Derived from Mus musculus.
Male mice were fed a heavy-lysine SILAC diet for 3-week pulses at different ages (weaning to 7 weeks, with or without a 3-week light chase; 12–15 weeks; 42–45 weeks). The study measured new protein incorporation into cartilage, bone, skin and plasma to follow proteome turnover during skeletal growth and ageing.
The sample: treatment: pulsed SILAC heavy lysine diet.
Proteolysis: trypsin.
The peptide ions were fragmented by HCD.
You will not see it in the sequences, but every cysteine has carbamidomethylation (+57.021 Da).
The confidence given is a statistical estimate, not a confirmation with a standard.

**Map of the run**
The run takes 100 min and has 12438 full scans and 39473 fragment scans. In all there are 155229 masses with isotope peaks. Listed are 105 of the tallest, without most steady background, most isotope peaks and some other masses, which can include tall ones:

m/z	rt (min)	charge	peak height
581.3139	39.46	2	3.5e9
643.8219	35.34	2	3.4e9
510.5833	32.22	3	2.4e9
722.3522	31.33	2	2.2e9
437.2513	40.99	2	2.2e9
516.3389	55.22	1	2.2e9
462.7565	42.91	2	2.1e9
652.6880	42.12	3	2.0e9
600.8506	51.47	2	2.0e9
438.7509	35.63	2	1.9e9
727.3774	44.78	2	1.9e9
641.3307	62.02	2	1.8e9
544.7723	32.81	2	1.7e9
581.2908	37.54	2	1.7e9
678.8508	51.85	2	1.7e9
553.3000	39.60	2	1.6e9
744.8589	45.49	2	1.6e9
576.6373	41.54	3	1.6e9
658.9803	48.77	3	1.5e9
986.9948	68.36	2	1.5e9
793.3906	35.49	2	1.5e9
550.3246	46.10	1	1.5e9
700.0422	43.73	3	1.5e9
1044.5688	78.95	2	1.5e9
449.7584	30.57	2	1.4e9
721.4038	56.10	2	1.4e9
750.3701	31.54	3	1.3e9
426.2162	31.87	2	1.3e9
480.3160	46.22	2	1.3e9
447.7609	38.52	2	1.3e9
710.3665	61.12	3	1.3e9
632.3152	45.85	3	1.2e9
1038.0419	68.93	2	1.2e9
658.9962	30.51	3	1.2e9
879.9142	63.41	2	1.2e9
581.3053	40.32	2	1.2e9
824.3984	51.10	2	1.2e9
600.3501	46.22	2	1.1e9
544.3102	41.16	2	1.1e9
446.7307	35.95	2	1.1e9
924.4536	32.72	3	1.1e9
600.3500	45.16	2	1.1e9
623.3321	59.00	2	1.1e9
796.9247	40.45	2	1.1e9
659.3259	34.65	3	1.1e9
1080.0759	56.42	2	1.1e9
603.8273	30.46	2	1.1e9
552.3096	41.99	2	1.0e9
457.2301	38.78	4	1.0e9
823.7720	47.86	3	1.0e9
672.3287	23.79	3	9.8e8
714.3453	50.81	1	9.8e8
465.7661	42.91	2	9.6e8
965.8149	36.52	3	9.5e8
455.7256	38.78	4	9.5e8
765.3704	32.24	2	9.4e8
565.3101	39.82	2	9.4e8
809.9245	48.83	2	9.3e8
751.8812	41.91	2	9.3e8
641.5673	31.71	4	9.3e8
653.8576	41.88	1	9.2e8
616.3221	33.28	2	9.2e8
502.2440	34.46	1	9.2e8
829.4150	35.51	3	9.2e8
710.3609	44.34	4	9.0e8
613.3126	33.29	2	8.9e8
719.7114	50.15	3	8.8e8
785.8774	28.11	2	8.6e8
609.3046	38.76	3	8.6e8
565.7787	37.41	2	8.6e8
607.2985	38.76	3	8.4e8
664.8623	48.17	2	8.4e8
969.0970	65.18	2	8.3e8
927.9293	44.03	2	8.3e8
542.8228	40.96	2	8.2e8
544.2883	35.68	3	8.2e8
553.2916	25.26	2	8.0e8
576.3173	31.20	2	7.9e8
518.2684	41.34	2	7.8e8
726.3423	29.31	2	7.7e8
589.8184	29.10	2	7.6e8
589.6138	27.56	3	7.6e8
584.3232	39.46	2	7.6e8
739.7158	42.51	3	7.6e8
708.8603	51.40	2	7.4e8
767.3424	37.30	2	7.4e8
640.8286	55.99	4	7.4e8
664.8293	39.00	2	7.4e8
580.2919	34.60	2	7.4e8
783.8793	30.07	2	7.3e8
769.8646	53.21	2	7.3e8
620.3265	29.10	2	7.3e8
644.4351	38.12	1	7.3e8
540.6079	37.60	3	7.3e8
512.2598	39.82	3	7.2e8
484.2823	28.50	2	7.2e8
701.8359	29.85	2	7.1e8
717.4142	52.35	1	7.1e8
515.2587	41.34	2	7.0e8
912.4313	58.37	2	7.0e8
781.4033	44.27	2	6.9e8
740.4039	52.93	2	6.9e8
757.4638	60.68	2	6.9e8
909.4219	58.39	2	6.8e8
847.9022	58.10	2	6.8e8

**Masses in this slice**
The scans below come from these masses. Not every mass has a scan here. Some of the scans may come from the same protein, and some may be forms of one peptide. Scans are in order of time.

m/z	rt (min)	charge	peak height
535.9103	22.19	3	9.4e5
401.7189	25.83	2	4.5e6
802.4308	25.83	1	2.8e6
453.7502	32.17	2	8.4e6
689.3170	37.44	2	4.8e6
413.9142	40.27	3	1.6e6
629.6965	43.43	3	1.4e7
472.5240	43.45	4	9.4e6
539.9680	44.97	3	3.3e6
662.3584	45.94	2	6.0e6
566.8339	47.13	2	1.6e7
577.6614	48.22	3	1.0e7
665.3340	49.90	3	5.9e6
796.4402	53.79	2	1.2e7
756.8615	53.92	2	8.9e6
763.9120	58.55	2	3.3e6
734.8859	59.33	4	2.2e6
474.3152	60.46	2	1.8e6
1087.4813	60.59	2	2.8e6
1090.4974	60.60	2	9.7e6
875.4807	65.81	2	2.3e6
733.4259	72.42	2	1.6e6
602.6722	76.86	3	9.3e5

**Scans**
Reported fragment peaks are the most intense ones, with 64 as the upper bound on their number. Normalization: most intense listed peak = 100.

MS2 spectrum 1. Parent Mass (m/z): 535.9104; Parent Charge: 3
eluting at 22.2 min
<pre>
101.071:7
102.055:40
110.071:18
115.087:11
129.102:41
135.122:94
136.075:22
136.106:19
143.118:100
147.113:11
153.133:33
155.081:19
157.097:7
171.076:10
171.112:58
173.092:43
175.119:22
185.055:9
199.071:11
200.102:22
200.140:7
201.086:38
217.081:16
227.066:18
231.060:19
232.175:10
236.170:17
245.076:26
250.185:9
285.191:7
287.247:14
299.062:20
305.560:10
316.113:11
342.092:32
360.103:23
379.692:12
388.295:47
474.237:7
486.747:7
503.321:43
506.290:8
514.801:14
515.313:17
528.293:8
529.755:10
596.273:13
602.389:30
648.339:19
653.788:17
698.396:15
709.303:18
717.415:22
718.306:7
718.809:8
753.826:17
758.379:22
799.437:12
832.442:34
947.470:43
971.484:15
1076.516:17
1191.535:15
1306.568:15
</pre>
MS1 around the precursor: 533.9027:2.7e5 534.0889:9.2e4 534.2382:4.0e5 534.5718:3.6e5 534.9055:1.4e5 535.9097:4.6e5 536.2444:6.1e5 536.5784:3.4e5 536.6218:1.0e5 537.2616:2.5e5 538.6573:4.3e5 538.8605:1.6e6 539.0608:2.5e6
Peaks accounted for: a2 at 143.12 | y1-18 at 135.12 | b2 at 171.11 | y3 at 388.30 | y8 at 947.47 | AE-28 internal at 173.09 | y4 at 503.32 | imm. E at 102.06 | AE internal at 201.09 | y7 at 832.44 | y1 at 153.13 | EDD-18 internal at 342.09 | y5 at 602.39 | ED internal at 245.08 | EDD internal at 360.10 | y6 at 717.42 | DD internal at 231.06 | y1-17 at 136.11 | ED-18 internal at 227.07 | y12-18^2+ at 709.30 | y13^2+ at 753.83 | y11^2+ at 653.79 | TK(+6.02) internal at 236.17 | y9 at 1076.52 | DT internal at 217.08 | y10 at 1191.54 | y11 at 1306.57 | y2 at 287.25 | y10^2+ at 596.27 | DT-18 internal at 199.07 | AED internal at 316.11 | y9-18^2+ at 529.76 | y12^2+ isotope at 718.81 | y12^2+ at 718.31 | y8^2+ at 474.24
Hits:
#1 VAEDDEDDDVDTK(+6.02)K(+6.02), confident, 99%
Source protein: Prothymosin alpha (Ptma, P26350)

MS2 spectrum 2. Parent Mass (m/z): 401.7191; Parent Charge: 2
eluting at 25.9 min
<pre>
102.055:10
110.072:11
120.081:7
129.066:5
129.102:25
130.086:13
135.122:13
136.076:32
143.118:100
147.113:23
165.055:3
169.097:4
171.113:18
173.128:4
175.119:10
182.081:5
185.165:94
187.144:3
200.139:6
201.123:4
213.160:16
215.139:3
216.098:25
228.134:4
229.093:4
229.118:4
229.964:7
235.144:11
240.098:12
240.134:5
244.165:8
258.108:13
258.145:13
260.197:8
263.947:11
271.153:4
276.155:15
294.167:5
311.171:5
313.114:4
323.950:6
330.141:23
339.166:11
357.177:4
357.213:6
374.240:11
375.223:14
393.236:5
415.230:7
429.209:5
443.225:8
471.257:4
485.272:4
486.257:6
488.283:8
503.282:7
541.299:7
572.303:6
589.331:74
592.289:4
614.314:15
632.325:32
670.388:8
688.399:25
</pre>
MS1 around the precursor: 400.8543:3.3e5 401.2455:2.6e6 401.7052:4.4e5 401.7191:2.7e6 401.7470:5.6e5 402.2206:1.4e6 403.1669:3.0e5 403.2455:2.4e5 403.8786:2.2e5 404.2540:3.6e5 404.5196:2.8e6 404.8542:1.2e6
Peaks accounted for: a2 at 143.12 | y5 at 632.33 | y1-18 at 129.10 | y1 at 147.11 | b2 at 171.11 | y2 at 276.16 | y5-18 at 614.31 | y3 at 375.22 | y1-17 at 130.09 | y2-18 at 258.15 | EQV-18 internal at 339.17 | imm. E at 102.06 | y4 at 503.28 | y4-17 at 486.26 | y3-18 at 357.21 | EQV internal at 357.18 | y4-18 at 485.27
Hits:
#1 GLEQVEK, probable, 90%

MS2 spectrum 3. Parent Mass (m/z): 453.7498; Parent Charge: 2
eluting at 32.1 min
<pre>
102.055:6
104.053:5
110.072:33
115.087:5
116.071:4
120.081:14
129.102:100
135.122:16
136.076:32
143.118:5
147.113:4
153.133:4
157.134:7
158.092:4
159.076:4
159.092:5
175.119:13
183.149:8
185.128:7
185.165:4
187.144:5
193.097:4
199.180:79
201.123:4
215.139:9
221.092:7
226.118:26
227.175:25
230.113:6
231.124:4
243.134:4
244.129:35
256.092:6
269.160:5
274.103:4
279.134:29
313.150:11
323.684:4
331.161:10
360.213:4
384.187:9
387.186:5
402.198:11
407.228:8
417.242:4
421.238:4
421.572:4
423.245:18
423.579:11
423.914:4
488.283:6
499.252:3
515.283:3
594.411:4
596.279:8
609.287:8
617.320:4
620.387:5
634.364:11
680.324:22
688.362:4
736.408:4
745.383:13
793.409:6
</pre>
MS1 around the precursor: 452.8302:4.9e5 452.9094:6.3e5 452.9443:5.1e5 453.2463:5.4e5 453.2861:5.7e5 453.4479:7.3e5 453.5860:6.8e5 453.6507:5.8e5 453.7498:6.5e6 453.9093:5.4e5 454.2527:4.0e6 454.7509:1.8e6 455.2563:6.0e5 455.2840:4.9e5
Peaks accounted for: a2 at 199.18 | imm. Y at 136.08 | y2 at 279.13 | b2 at 227.18 | y6 at 680.32 | SDK-18 internal at 313.15 | ASDK internal at 402.20 | SDK internal at 331.16 | y5 at 609.29 | y3 at 407.23 | y7 at 793.41 | ASD-18 internal at 256.09 | LASD internal at 387.19 | ASD internal at 274.10
Hits:
#1 ILASDKPY, confident, 98%
Source protein: Alpha-actinin-2 (Actn2, Q9JI91)

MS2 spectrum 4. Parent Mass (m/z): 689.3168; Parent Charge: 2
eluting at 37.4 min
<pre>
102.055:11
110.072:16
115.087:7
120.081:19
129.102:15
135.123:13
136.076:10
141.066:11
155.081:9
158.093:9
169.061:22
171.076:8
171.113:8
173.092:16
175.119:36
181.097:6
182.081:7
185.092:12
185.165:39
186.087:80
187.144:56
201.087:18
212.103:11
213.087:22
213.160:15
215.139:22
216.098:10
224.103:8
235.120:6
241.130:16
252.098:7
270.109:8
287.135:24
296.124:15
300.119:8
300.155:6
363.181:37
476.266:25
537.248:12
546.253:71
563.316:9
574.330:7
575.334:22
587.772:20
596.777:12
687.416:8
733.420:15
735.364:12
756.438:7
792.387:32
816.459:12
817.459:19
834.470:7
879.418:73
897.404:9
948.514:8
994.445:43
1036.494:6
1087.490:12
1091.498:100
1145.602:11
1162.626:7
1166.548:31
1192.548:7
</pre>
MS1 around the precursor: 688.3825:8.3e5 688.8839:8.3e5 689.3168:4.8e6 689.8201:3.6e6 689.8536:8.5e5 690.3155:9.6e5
Peaks accounted for: y10 at 1091.50 | b2 at 186.09 | y8 at 879.42 | y10^2+ at 546.25 | y9 at 994.45 | VL-28 internal at 185.17 | y3 at 363.18 | y1 at 175.12 | y7 at 792.39 | y4 at 476.27 | b3 at 287.14 | b2-17 at 169.06 | y5 at 575.33 | PD internal at 213.09 | y11-18^2+ at 587.77 | VL internal at 213.16 | y11^2+ at 596.78 | y6 at 735.36 | y10-18^2+ at 537.25 | PD-28 internal at 185.09 | NT internal at 216.10 | a2 at 158.09 | LG internal at 171.11 | b3-17 at 270.11 | PDS internal at 300.12 | y11 at 1192.55
Hits:
#1 ANTPDSGCVLGMR, confident, 99%
Source protein: ATP-dependent 6-phosphofructokinase, muscle type (Pfkm, P47857)

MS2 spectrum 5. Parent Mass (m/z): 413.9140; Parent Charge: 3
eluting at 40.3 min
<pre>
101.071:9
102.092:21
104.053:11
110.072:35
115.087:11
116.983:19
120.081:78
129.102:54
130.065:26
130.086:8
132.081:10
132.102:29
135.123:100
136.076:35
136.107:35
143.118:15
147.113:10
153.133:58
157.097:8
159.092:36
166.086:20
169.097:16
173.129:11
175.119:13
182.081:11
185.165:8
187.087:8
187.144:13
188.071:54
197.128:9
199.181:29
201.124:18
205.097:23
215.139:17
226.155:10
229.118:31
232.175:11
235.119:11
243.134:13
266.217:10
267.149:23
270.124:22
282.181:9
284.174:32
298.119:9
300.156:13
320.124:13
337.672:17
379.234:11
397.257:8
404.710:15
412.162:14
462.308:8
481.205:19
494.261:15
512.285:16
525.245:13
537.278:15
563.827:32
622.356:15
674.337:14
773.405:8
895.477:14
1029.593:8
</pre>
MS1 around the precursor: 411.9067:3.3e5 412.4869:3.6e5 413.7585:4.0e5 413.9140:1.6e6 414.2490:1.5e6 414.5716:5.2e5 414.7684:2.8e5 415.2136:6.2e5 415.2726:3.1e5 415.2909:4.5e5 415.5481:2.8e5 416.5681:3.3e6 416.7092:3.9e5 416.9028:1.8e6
Peaks accounted for: y1-18 at 135.12 | y1 at 153.13 | imm. W at 159.09 | y1-17 at 136.11 | y8^2+ at 563.83 | y6 at 895.48 | y2 at 266.22 | imm. Q at 101.07 | y7 at 1029.59
Hits:
#1 IPK(+6.02)EQWWLK(+6.02), likely, 80%
Source protein: ATP-dependent 6-phosphofructokinase, muscle type (Pfkm, P47857) (or a close relative), if the peptide is right

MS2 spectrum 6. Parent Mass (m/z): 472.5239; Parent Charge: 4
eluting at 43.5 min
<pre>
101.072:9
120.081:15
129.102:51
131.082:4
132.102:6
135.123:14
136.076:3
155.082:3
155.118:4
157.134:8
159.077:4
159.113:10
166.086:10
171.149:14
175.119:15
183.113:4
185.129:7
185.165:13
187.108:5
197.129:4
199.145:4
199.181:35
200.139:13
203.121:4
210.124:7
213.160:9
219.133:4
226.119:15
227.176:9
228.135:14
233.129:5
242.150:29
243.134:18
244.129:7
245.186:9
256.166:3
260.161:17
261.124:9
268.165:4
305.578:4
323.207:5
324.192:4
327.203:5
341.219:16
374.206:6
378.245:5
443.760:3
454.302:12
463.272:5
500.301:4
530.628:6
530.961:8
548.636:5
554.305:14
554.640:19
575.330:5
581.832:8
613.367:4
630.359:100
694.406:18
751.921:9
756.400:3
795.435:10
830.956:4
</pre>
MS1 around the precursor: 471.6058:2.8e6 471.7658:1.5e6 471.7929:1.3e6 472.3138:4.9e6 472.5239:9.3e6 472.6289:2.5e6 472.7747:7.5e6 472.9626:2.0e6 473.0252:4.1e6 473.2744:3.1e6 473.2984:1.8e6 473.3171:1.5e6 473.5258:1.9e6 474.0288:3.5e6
Peaks accounted for: y10^2+ at 630.36 | a2 at 199.18 | y14^3+ isotope at 554.64 | y11^2+ at 694.41 | y1 at 175.12 | y14^3+ at 554.31 | y13^2+ at 795.44 | y12^2+ at 751.92 | b2 at 227.18 | y9^2+ at 581.83 | y13^3+ isotope at 530.96 | y13^3+ at 530.63 | PYI internal at 374.21 | y11^3+ at 463.27 | y8^2+ at 500.30 | y14^2+ at 830.96 | y6-17 at 756.40 | y7^2+ at 443.76 | imm. Y at 136.08
Hits:
#1 ILASDKPYILAEELRR, confident, 99%
Source protein: Alpha-actinin-2 (Actn2, Q9JI91)

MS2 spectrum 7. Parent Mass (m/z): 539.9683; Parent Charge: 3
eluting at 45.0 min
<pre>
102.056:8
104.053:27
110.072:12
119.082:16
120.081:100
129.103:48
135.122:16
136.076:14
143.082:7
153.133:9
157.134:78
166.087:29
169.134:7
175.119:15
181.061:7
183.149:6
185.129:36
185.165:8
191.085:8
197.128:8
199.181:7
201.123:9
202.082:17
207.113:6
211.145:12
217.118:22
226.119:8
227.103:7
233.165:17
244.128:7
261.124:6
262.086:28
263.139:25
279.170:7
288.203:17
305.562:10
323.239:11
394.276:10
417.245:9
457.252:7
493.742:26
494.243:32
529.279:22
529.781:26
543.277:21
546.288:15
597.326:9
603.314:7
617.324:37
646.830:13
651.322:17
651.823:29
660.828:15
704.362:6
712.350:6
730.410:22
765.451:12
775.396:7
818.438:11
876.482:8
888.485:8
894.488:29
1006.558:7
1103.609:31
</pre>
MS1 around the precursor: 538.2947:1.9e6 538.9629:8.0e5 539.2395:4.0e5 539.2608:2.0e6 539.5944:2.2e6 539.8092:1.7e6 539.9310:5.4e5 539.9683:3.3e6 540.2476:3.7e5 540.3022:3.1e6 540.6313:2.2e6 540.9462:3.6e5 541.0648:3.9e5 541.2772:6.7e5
Peaks accounted for: a2 at 157.13 | y5 at 617.32 | b2 at 185.13 | y9 at 1103.61 | y6 at 730.41 | y2 at 288.20 | y4 at 546.29 | y1 at 175.12 | imm. Y at 136.08 | y3 at 417.25 | b8 at 888.49 | imm. E at 102.06 | b7 at 775.40 | y8 at 1006.56
Hits:
#1 LASDKPYILAEELR, confident, 99%
Source protein: Alpha-actinin-2 (Actn2, Q9JI91)

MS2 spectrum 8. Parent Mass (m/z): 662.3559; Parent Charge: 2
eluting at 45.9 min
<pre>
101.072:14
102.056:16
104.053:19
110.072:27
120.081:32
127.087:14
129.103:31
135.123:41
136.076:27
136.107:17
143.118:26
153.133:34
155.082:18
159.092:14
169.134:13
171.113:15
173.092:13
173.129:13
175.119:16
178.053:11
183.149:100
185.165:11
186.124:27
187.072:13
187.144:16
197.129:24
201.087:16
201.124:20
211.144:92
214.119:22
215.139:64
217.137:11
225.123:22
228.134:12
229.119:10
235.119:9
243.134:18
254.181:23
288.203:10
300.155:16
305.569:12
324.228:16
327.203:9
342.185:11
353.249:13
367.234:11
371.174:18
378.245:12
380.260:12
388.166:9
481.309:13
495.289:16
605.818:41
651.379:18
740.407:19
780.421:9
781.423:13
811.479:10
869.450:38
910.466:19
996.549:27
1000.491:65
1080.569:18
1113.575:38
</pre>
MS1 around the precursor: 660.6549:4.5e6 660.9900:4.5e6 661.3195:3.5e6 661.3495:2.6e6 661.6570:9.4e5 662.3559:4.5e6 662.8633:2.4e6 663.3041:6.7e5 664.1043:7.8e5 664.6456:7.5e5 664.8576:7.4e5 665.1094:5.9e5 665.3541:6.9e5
Peaks accounted for: a2 at 183.15 | b2 at 211.14 | y8 at 1000.49 | y10^2+ at 605.82 | y1-18 at 135.12 | y7 at 869.45 | y9 at 1113.58 | y1 at 153.13 | y2 at 254.18 | y6 at 740.41 | imm. M at 104.05 | y1-17 at 136.11 | imm. E at 102.06 | b3 at 324.23 | imm. Q at 101.07 | y4 at 481.31 | y3 at 353.25 | PLM internal at 342.19 | VQV internal at 327.20 | CVQ internal at 388.17
Hits:
#1 LPLMECVQVTK(+6.02), confident, 99%
Source protein: ATP-dependent 6-phosphofructokinase, muscle type (Pfkm, P47857) (or a close relative)

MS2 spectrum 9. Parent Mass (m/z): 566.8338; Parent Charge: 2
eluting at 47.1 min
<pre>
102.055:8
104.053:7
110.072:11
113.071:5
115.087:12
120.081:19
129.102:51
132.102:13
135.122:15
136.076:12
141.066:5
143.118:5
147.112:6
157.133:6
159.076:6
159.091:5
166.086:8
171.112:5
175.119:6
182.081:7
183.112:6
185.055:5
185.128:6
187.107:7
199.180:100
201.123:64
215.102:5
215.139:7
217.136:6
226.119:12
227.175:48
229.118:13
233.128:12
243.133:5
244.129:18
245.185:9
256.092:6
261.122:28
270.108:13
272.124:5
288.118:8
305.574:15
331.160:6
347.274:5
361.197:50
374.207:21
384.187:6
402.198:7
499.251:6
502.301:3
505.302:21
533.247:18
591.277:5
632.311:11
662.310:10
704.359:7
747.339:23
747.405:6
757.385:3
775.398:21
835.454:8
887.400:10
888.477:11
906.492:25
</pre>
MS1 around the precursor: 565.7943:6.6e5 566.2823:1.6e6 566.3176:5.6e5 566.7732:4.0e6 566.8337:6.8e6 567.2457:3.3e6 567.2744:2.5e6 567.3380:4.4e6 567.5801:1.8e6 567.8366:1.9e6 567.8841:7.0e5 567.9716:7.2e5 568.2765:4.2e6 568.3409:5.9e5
Compared with scan 3, this peptide measures about 226.17 Da heavier. The peaks in common include that scan's b2. Shifted by that mass: that scan's y2 to 505.30 (y4 here), y5 to 835.45 (y7 here), y6 to 906.49 (y8 here).
Peaks accounted for: a2 at 199.18 | b2 at 227.18 | y8 at 906.49 | y4 at 505.30 | PYI internal at 374.21 | y1 at 132.10 | imm. Y at 136.08 | b8 at 888.48 | y2 at 245.19 | y7 at 835.45 | ASDK internal at 402.20 | SDK internal at 331.16 | KPYI internal at 502.30
Hits:
#1 ILASDKPYIL, confident, 98%
Source protein: Alpha-actinin-2 (Actn2, Q9JI91)

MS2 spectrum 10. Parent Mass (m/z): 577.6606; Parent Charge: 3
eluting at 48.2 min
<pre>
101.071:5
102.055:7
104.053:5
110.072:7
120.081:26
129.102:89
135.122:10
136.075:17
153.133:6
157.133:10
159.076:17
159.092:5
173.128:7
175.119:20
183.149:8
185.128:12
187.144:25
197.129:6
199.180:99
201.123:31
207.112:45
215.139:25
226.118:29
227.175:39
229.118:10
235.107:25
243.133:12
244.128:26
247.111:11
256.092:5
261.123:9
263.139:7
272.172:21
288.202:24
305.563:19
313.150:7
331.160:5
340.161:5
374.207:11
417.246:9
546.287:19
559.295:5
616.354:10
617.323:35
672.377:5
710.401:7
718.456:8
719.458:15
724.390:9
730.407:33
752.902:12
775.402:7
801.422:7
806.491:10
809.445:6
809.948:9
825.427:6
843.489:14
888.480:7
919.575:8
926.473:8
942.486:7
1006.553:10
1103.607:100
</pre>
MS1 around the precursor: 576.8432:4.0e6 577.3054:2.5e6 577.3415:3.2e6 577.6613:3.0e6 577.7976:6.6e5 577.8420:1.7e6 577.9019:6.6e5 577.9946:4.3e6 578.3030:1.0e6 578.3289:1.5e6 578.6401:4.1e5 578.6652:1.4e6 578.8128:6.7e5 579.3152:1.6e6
Against scan 7, this peptide measures about 113.08 Da heavier. The peaks in common include that scan's y1, y2, y3, y4, y5, y6, y8 and y9. Moved by the same mass: scan 7's b7 to 888.48 (b8 here).
Peaks accounted for: y9 at 1103.61 | a2 at 199.18 | b2 at 227.18 | y5 at 617.32 | y6 at 730.41 | DK internal at 244.13 | EL-28 internal at 215.14 | y2 at 288.20 | y1 at 175.12 | y4 at 546.29 | imm. Y at 136.08 | AS internal at 159.08 | y7 at 843.49 | y13^2+ at 752.90 | LA internal at 185.13 | EL internal at 243.13 | PYI internal at 374.21 | LA-28 internal at 157.13 | y10^2+ at 616.35 | y8 at 1006.55 | y14^2+ isotope at 809.95 | y3 at 417.25 | PY internal at 261.12 | SDK-18 internal at 313.15 | imm. E at 102.06 | b8 at 888.48 | y14^2+ at 809.45 | SDK internal at 331.16
Hits:
#1 ILASDKPYILAEELR, confident, 99%
Source protein: Alpha-actinin-2 (Actn2, Q9JI91)

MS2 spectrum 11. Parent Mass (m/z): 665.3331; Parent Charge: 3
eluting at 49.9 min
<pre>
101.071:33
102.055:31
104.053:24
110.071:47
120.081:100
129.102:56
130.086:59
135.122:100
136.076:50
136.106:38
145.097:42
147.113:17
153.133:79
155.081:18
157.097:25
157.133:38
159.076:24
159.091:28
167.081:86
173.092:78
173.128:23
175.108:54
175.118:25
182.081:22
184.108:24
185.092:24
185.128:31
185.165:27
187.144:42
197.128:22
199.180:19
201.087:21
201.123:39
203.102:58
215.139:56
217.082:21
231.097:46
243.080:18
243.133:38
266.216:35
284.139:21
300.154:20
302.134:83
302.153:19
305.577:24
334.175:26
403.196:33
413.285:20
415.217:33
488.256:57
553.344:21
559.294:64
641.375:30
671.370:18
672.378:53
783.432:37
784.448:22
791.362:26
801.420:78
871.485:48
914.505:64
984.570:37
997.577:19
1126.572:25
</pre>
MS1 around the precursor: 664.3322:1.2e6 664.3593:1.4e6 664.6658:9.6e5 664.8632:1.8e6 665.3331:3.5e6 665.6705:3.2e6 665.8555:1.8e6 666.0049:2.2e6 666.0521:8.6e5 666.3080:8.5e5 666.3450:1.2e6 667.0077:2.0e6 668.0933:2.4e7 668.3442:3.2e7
Peaks accounted for: imm. F at 120.08 | y1-18 at 135.12 | y1 at 153.13 | y7 at 871.49 | y1-17 at 136.11 | y8 at 984.57 | y2 at 266.22 | a1 at 101.07 | imm. E at 102.06 | b14^2+ at 791.36 | imm. M at 104.05 | y6 at 784.45 | y3 at 413.29 | y5 at 671.37 | b2-17 at 243.08
Hits:
#1 QMDTNNDGK(+6.02)LSLEEFIK(+6.02), probable, 90%
Source protein: Hippocalcin-like protein 1 (Hpcal1, P62748)

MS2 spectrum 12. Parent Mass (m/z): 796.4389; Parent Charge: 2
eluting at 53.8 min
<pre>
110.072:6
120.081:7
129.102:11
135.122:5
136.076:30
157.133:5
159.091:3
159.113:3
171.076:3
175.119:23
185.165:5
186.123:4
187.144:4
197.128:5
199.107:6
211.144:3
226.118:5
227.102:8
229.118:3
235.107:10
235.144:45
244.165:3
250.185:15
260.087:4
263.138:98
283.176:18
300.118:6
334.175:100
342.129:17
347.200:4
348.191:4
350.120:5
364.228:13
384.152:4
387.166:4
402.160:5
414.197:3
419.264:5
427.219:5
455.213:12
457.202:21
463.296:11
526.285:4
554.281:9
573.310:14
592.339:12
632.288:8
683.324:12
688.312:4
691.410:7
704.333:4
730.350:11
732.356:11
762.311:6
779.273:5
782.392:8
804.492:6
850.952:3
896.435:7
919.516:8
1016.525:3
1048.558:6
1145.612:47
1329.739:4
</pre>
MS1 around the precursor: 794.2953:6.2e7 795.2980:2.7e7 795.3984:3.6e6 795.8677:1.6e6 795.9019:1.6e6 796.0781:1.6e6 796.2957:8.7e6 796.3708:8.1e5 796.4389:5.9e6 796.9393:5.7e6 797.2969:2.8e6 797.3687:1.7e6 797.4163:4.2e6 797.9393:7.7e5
Peaks accounted for: b3 at 334.18 | b2 at 263.14 | y10 at 1145.61 | a2 at 235.14 | imm. Y at 136.08 | PED internal at 342.13 | y2 at 250.19 | y10^2+ at 573.31 | y3 at 364.23 | PEDLVE internal at 683.32 | LPED internal at 455.21 | y5 at 592.34 | y4 at 463.30 | YA internal at 235.11 | PEDLV internal at 554.28 | PE internal at 227.10 | y8 at 919.52 | y6 at 691.41 | y7 at 804.49 | PE-28 internal at 199.11 | y9 at 1048.56 | y1-18 at 135.12 | y12 at 1329.74 | y3-17 at 347.20 | YAL internal at 348.19 | DL internal at 229.12 | LP internal at 211.14
Hits:
#1 VYALPEDLVEVNPK(+6.02), confident, 99%
Source protein: Plastin-2 (Lcp1, Q61233)

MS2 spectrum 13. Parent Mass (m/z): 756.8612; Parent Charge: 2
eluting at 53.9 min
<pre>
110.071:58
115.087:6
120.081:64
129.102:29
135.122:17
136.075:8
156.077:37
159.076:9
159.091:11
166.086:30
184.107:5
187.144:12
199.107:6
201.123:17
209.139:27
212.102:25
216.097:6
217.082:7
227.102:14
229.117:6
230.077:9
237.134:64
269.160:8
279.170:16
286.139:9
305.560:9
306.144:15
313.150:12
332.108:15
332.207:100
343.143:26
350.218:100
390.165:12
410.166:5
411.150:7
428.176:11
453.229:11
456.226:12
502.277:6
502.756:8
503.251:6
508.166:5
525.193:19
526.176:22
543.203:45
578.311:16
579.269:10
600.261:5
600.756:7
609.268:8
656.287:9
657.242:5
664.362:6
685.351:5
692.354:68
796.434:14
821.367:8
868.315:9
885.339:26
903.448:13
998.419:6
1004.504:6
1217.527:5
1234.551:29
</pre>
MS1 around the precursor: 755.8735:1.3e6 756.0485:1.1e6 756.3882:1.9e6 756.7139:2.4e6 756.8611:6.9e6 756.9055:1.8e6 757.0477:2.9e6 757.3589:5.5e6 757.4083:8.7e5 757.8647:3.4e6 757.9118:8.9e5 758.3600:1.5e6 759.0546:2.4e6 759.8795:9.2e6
Peaks accounted for: b3-18 at 332.21 | b3 at 350.22 | b6 at 692.35 | imm. F at 120.08 | b2 at 237.13 | imm. H at 110.07 | PNTDD internal at 543.20 | y1 at 166.09 | b11 at 1234.55 | a2 at 209.14 | PMN internal at 343.14 | NP internal at 212.10 | DL-28 internal at 201.12 | y2 at 279.17 | b5 at 578.31 | TDD internal at 332.11 | b8 at 903.45 | PNT internal at 313.15 | IPMN internal at 456.23 | PNTD internal at 428.18 | PNTDDL internal at 656.29 | y7 at 821.37 | b11-17^2+ at 609.27 | b9^2+ at 502.76 | TD internal at 217.08 | a6 at 664.36 | DL internal at 229.12 | NT internal at 216.10 | b9 at 1004.50 | b11-17 at 1217.53 | NP-28 internal at 184.11
Hits:
#1 HVIPMNPNTDDLF, confident, 99%
Source protein: Plastin-2 (Lcp1, Q61233) (or a close relative)

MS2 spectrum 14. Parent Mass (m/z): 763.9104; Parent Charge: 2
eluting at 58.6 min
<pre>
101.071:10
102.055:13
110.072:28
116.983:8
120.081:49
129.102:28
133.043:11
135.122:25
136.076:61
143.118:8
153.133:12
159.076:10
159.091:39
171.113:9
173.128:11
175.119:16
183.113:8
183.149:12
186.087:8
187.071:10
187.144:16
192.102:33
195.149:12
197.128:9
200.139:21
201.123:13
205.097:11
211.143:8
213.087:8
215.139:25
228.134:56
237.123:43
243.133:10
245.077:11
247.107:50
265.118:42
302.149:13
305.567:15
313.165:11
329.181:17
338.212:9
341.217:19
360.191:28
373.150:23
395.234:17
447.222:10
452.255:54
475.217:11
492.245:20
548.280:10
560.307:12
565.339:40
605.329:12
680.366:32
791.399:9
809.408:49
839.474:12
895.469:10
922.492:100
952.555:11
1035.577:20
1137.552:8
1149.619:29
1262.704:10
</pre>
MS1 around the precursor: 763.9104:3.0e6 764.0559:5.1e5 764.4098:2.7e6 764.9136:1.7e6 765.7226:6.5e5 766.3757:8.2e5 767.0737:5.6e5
Peaks accounted for: y9 at 922.49 | imm. Y at 136.08 | LN internal at 228.13 | y5 at 452.26 | b2-18 at 247.11 | y8 at 809.41 | a2 at 237.12 | b2 at 265.12 | y6 at 565.34 | y7 at 680.37 | y11 at 1149.62 | b3-18 at 360.19 | y1-18 at 135.12 | TL internal at 215.14 | LN-28 internal at 200.14 | y10 at 1035.58 | b4 at 492.25 | LNI internal at 341.22 | y4 at 395.23 | TLN internal at 329.18 | TL-28 internal at 187.14 | imm. E at 102.06 | b5 at 605.33 | y1 at 153.13 | ED internal at 245.08 | b4-17 at 475.22 | LE internal at 243.13 | y12 at 1262.70 | imm. Q at 101.07 | y3 at 338.21 | y8-18 at 791.40 | TL-18 internal at 197.13 | IG internal at 171.11 | IG-28 internal at 143.12 | GQ internal at 186.09
Hits:
#1 YTLNILEDIGGGQK(+6.02), confident, 99%
Source protein: Plastin-2 (Lcp1, Q61233)

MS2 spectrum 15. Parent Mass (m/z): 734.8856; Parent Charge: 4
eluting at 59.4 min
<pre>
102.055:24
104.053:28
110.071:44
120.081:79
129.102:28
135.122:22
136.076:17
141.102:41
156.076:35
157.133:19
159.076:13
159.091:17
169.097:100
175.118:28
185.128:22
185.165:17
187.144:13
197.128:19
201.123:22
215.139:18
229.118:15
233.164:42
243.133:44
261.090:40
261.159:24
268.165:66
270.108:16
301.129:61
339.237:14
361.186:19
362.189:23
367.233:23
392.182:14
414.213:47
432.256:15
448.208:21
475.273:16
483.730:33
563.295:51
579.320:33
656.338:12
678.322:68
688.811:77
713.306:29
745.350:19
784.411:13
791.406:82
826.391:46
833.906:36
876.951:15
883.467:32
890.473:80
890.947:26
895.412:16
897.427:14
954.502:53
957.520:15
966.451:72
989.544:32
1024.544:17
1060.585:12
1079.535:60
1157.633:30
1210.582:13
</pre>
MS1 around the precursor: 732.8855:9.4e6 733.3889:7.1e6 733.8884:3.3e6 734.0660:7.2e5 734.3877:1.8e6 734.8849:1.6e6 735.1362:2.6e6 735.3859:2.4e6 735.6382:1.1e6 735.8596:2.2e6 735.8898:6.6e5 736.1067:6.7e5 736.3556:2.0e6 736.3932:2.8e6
Peaks accounted for: y7 at 791.41 | y8 at 890.47 | y6 at 678.32 | VAP internal at 268.17 | b2 at 301.13 | b8 at 954.50 | y5 at 563.30 | b3 at 414.21 | imm. H at 110.07 | b15^2+ at 833.91 | y11^2+ at 579.32 | y9 at 989.54 | b7 at 883.47 | y11 at 1157.63 | y1 at 175.12 | imm. M at 104.05 | imm. E at 102.06 | PAVV internal at 367.23 | imm. Y at 136.08 | y4 at 432.26 | y10 at 1060.59 | b5 at 656.34
Hits:
#1 YHLLEQVAPKGDEEGIPAVVIDMSGLR, confident, 99%
Source protein: Plastin-2 (Lcp1, Q61233)

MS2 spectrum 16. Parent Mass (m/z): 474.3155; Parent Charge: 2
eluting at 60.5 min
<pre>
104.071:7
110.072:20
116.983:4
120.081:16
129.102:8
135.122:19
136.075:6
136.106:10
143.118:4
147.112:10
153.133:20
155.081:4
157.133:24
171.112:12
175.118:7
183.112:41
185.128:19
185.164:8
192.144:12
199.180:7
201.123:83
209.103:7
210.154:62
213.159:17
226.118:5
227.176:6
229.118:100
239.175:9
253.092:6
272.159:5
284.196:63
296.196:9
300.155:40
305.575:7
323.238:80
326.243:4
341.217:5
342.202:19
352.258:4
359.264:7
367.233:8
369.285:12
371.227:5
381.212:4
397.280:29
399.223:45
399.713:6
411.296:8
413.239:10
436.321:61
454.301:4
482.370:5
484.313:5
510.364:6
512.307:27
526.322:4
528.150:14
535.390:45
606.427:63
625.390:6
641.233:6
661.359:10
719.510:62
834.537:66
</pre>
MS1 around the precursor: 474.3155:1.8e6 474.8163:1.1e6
Peaks accounted for: b2 at 229.12 | a2 at 201.12 | y3 at 323.24 | y8 at 834.54 | y6 at 606.43 | LAV internal at 284.20 | y7 at 719.51 | y2 at 210.15 | y4 at 436.32 | DLAV internal at 399.22 | y5 at 535.39 | DLA internal at 300.16 | LAVL internal at 397.28 | b5 at 512.31 | LA-28 internal at 157.13 | y1 at 153.13 | y1-18 at 135.12 | b3 at 342.20 | LA internal at 185.13 | VL internal at 213.16 | y2-18 at 192.14 | AV internal at 171.11 | y1-17 at 136.11 | b4 at 413.24 | VL-28 internal at 185.16 | LL-28 internal at 199.18 | LL internal at 227.18 | b6 at 625.39 | a5 at 484.31 | AV-28 internal at 143.12 | VLL internal at 326.24
Hits:
#1 IDLAVLLGK(+6.02), confident, 99%
Source protein: Ubiquitin-associated protein 2-like (Ubap2l, Q80X50)

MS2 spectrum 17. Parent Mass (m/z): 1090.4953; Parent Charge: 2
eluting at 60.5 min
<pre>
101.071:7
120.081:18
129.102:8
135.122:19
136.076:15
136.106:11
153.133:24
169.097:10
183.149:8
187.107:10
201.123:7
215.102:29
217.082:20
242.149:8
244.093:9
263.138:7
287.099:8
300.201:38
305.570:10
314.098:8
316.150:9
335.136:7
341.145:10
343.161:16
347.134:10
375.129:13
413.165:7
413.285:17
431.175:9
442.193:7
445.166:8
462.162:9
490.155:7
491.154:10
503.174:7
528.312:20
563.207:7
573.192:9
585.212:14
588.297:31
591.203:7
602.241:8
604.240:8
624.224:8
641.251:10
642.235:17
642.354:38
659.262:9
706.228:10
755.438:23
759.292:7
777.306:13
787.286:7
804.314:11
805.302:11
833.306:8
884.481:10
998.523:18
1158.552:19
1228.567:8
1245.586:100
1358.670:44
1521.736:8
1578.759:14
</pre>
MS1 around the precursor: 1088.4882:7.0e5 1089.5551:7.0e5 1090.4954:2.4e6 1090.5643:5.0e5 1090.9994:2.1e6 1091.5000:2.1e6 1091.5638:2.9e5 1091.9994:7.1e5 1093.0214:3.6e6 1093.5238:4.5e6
Peaks accounted for: y10 at 1245.59 | y11 at 1358.67 | y5 at 642.35 | y2 at 300.20 | b2 at 215.10 | y1 at 153.13 | y6 at 755.44 | y4 at 528.31 | DT internal at 217.08 | y1-18 at 135.12 | y9 at 1158.55 | imm. F at 120.08 | y8 at 998.52 | b7-17 at 642.24 | y3 at 413.29 | LND internal at 343.16 | imm. Y at 136.08 | y13 at 1578.76 | b6-17 at 585.21 | b8-17 at 805.30 | y1-17 at 136.11 | b8-18 at 804.31 | a2 at 187.11 | SCNE internal at 491.15 | y7 at 884.48 | b7-18 at 641.25 | b4 at 431.18 | b7 at 659.26 | NE internal at 244.09 | b3 at 316.15 | b6 at 602.24 | DGN internal at 287.10 | y12 at 1521.74 | y10-17 at 1228.57 | NGY internal at 335.14 | b4-18 at 413.17 | IS internal at 201.12
Hits:
#1 VDTDGNGYISCNELNDLFK(+6.02), confident, 99%
Source protein: Plastin-2 (Lcp1, Q61233)

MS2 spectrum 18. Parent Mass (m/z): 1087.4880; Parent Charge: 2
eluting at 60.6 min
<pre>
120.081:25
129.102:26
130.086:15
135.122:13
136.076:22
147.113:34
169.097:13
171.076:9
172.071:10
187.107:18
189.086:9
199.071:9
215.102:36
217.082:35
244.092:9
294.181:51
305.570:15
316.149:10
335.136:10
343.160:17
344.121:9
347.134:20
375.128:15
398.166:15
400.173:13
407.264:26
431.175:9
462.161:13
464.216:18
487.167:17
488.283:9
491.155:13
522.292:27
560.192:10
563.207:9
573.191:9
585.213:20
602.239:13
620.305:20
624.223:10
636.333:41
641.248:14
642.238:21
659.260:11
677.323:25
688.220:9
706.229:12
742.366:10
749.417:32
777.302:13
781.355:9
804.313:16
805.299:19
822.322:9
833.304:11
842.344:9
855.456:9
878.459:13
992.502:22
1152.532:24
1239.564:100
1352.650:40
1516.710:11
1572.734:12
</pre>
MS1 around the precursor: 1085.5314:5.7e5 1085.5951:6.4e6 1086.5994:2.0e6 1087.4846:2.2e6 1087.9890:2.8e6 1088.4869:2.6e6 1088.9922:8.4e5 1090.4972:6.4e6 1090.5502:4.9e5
Against scan 17, this peptide measures about 6.01 Da lighter. The peaks in common include scan 17's b2, b3, b4, b6 and b7. Moved by the same mass: scan 17's y1 to 147.11, y2 to 294.18, y3 to 407.26, y4 to 522.29, y5 to 636.33.
Peaks accounted for: y10 at 1239.56 | y2 at 294.18 | y5 at 636.33 | y11 at 1352.65 | b2 at 215.10 | DT internal at 217.08 | y1 at 147.11 | y6 at 749.42 | y4 at 522.29 | y1-18 at 129.10 | y3 at 407.26 | imm. F at 120.08 | y9 at 1152.53 | y8 at 992.50 | imm. Y at 136.08 | b7-17 at 642.24 | b6-17 at 585.21 | b8-17 at 805.30 | a2 at 187.11 | LND internal at 343.16 | b8-18 at 804.31 | y1-17 at 130.09 | b7-18 at 641.25 | y7 at 878.46 | SCNE internal at 491.16 | b6 at 602.24 | y13 at 1572.73 | b7 at 659.26 | b3 at 316.15 | GN internal at 172.07 | NGY internal at 335.14 | DT-28 internal at 189.09 | b8 at 822.32 | b4 at 431.18 | NE internal at 244.09 | DGNG internal at 344.12 | DT-18 internal at 199.07
Hits:
#1 VDTDGNGYISCNELNDLFK, confident, 99%
Source protein: Plastin-2 (Lcp1, Q61233)

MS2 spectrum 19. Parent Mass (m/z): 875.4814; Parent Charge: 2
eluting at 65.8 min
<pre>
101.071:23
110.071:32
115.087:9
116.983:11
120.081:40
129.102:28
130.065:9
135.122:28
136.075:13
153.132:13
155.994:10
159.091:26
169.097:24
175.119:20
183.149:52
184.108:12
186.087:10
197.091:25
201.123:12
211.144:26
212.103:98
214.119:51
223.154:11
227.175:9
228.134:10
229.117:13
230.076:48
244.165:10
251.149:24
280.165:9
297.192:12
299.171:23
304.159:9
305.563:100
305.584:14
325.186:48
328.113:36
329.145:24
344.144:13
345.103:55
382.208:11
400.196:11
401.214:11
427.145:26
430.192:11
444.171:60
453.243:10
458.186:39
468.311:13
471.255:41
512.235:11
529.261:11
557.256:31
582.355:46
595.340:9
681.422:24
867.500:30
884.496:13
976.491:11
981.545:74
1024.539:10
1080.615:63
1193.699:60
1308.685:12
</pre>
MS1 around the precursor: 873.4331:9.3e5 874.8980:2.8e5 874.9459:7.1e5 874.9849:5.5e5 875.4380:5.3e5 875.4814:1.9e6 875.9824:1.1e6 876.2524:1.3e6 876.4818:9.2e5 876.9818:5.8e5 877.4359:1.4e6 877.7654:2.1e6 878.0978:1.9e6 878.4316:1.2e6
Peaks accounted for: y8 at 981.55 | y9 at 1080.62 | y10 at 1193.70 | b4 at 444.17 | NDD internal at 345.10 | b2 at 214.12 | y5 at 582.36 | NDDI internal at 458.19 | b5 at 557.26 | y7 at 867.50 | y1-18 at 135.12 | b4-17 at 427.15 | imm. W at 159.09 | b2-17 at 197.09 | y6 at 681.42 | b3 at 329.15 | DDI internal at 344.14 | y4 at 468.31 | y1 at 153.13 | a5 at 529.26 | VNW internal at 400.20
Hits:
#1 VNDDIIVNWVNTTLK(+6.02), confident, 99%
Source protein: Plastin-2 (Lcp1, Q61233)

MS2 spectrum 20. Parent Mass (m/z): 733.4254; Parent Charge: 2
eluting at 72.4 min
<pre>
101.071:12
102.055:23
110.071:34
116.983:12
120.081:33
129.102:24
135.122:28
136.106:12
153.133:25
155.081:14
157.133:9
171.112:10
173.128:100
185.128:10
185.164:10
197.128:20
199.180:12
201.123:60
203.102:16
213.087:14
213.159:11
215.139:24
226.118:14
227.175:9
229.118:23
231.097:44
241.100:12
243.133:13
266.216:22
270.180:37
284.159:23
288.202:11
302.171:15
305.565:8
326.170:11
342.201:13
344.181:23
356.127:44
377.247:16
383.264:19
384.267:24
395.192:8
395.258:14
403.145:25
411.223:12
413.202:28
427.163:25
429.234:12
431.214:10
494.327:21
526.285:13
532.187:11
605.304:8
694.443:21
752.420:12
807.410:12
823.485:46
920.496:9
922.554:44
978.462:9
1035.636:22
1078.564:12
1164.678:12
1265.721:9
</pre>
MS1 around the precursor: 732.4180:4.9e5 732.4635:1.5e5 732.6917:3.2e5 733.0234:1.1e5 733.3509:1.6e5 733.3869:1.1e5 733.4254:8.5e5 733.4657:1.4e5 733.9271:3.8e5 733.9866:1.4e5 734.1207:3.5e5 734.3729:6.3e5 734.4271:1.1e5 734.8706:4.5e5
Peaks accounted for: a2 at 173.13 | b2 at 201.12 | y7 at 823.49 | y8 at 922.55 | b4-18 at 413.20 | y1-18 at 135.12 | y1 at 153.13 | LTE internal at 344.18 | b3-18 at 284.16 | imm. E at 102.06 | y2 at 266.22 | y9 at 1035.64 | y6 at 694.44 | y4 at 494.33 | y3-18 at 377.25 | b3 at 302.17 | y3 at 395.26 | ELV internal at 342.20 | b5-18 at 526.29 | y10 at 1164.68 | LVES internal at 429.23 | y1-17 at 136.11 | LTE-18 internal at 326.17 | b4 at 431.21 | y11 at 1265.72
Hits:
#1 SLTELVESIVEIK(+6.02), confident, 99%
Source protein: Multimerin-1 (Mmrn1, B2RPV6)

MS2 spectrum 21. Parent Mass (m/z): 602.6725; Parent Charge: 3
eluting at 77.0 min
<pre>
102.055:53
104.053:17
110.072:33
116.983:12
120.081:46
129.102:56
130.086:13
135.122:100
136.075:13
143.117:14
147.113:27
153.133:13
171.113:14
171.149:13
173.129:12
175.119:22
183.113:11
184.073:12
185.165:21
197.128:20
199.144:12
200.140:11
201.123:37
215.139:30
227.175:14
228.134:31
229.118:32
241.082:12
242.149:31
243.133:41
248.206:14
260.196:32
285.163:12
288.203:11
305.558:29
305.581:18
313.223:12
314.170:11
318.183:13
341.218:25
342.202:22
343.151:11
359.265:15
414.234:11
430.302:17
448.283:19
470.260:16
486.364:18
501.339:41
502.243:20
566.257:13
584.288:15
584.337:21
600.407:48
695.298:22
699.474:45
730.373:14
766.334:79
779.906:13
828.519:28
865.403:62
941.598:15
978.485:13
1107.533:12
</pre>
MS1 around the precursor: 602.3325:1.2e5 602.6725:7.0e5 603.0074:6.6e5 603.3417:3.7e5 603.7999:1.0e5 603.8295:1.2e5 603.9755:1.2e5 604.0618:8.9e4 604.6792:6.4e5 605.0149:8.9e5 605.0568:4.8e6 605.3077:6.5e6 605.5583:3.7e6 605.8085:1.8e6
Peaks accounted for: b7 at 766.33 | b8 at 865.40 | y1-18 at 129.10 | imm. E at 102.06 | y6 at 600.41 | y7 at 699.47 | y5 at 501.34 | a2 at 201.12 | imm. H at 110.07 | y2 at 260.20 | b2 at 229.12 | VAA internal at 242.15 | y8 at 828.52 | y1 at 147.11 | VVAA internal at 341.22 | VLE internal at 342.20 | b6 at 695.30 | y4 at 430.30 | y3 at 359.27 | y9 at 941.60 | y1-17 at 130.09 | b5 at 566.26 | b9 at 978.49 | b10 at 1107.53
Hits:
#1 LDHEAEAVLEVVAAVLK, confident, 99%
Source protein: Unconventional myosin-Ib (Myo1b, P46735)

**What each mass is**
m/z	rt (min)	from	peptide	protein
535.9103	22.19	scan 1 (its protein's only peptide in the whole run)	VAEDDEDDDVDTK(+6.02)K(+6.02)	Ptma (rests on one peptide)
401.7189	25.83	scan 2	GLEQVEK	-
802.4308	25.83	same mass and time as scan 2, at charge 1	GLEQVEK	-
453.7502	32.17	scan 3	ILASDKPY	Actn2
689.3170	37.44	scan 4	ANTPDSGCVLGMR	Pfkm
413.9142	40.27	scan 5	IPK(+6.02)EQWWLK(+6.02) (uncertain)	Pfkm (or a close relative), if the peptide is right
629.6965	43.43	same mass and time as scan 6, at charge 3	ILASDKPYILAEELRR	Actn2
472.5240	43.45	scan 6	ILASDKPYILAEELRR	Actn2
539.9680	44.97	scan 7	LASDKPYILAEELR	Actn2
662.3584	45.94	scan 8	LPLMECVQVTK(+6.02)	Pfkm (or a close relative)
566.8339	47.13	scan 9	ILASDKPYIL	Actn2
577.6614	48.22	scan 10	ILASDKPYILAEELR	Actn2
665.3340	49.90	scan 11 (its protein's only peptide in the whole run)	QMDTNNDGK(+6.02)LSLEEFIK(+6.02)	Hpcal1 (rests on one peptide)
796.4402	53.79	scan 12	VYALPEDLVEVNPK(+6.02)	Lcp1
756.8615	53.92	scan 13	HVIPMNPNTDDLF	Lcp1 (or a close relative)
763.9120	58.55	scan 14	YTLNILEDIGGGQK(+6.02)	Lcp1
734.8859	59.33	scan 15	YHLLEQVAPKGDEEGIPAVVIDMSGLR	Lcp1
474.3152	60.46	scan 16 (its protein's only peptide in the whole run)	IDLAVLLGK(+6.02)	Ubap2l (rests on one peptide)
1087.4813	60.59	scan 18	VDTDGNGYISCNELNDLFK	Lcp1
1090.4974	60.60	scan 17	VDTDGNGYISCNELNDLFK(+6.02)	Lcp1
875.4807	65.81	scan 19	VNDDIIVNWVNTTLK(+6.02)	Lcp1
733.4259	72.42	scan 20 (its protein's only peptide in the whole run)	SLTELVESIVEIK(+6.02)	Mmrn1 (rests on one peptide)
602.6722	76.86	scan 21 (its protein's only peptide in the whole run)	LDHEAEAVLEVVAAVLK	Myo1b (rests on one peptide)

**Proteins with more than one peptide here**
- Scans 3, 6, 7, 9 and 10: 5 peptides of Alpha-actinin-2 (Actn2, Q9JI91). These scans cover residues 837-852 of its 894 residues.
- Scans 4 and 8: 2 peptides of ATP-dependent 6-phosphofructokinase, muscle type (Pfkm, P47857). These scans cover residues 346-356 and 702-714 of its 780 residues. 1 of the peptides could also come from a close relative. Scan 5 may belong here too.
- Scans 12, 13, 14, 15, 17, 18 and 19: 6 peptides of Plastin-2 (Lcp1, Q61233). These scans cover residues 21-39, 142-154, 300-326, 502-530 and 597-610 of its 627 residues. 1 of the peptides could also come from a close relative.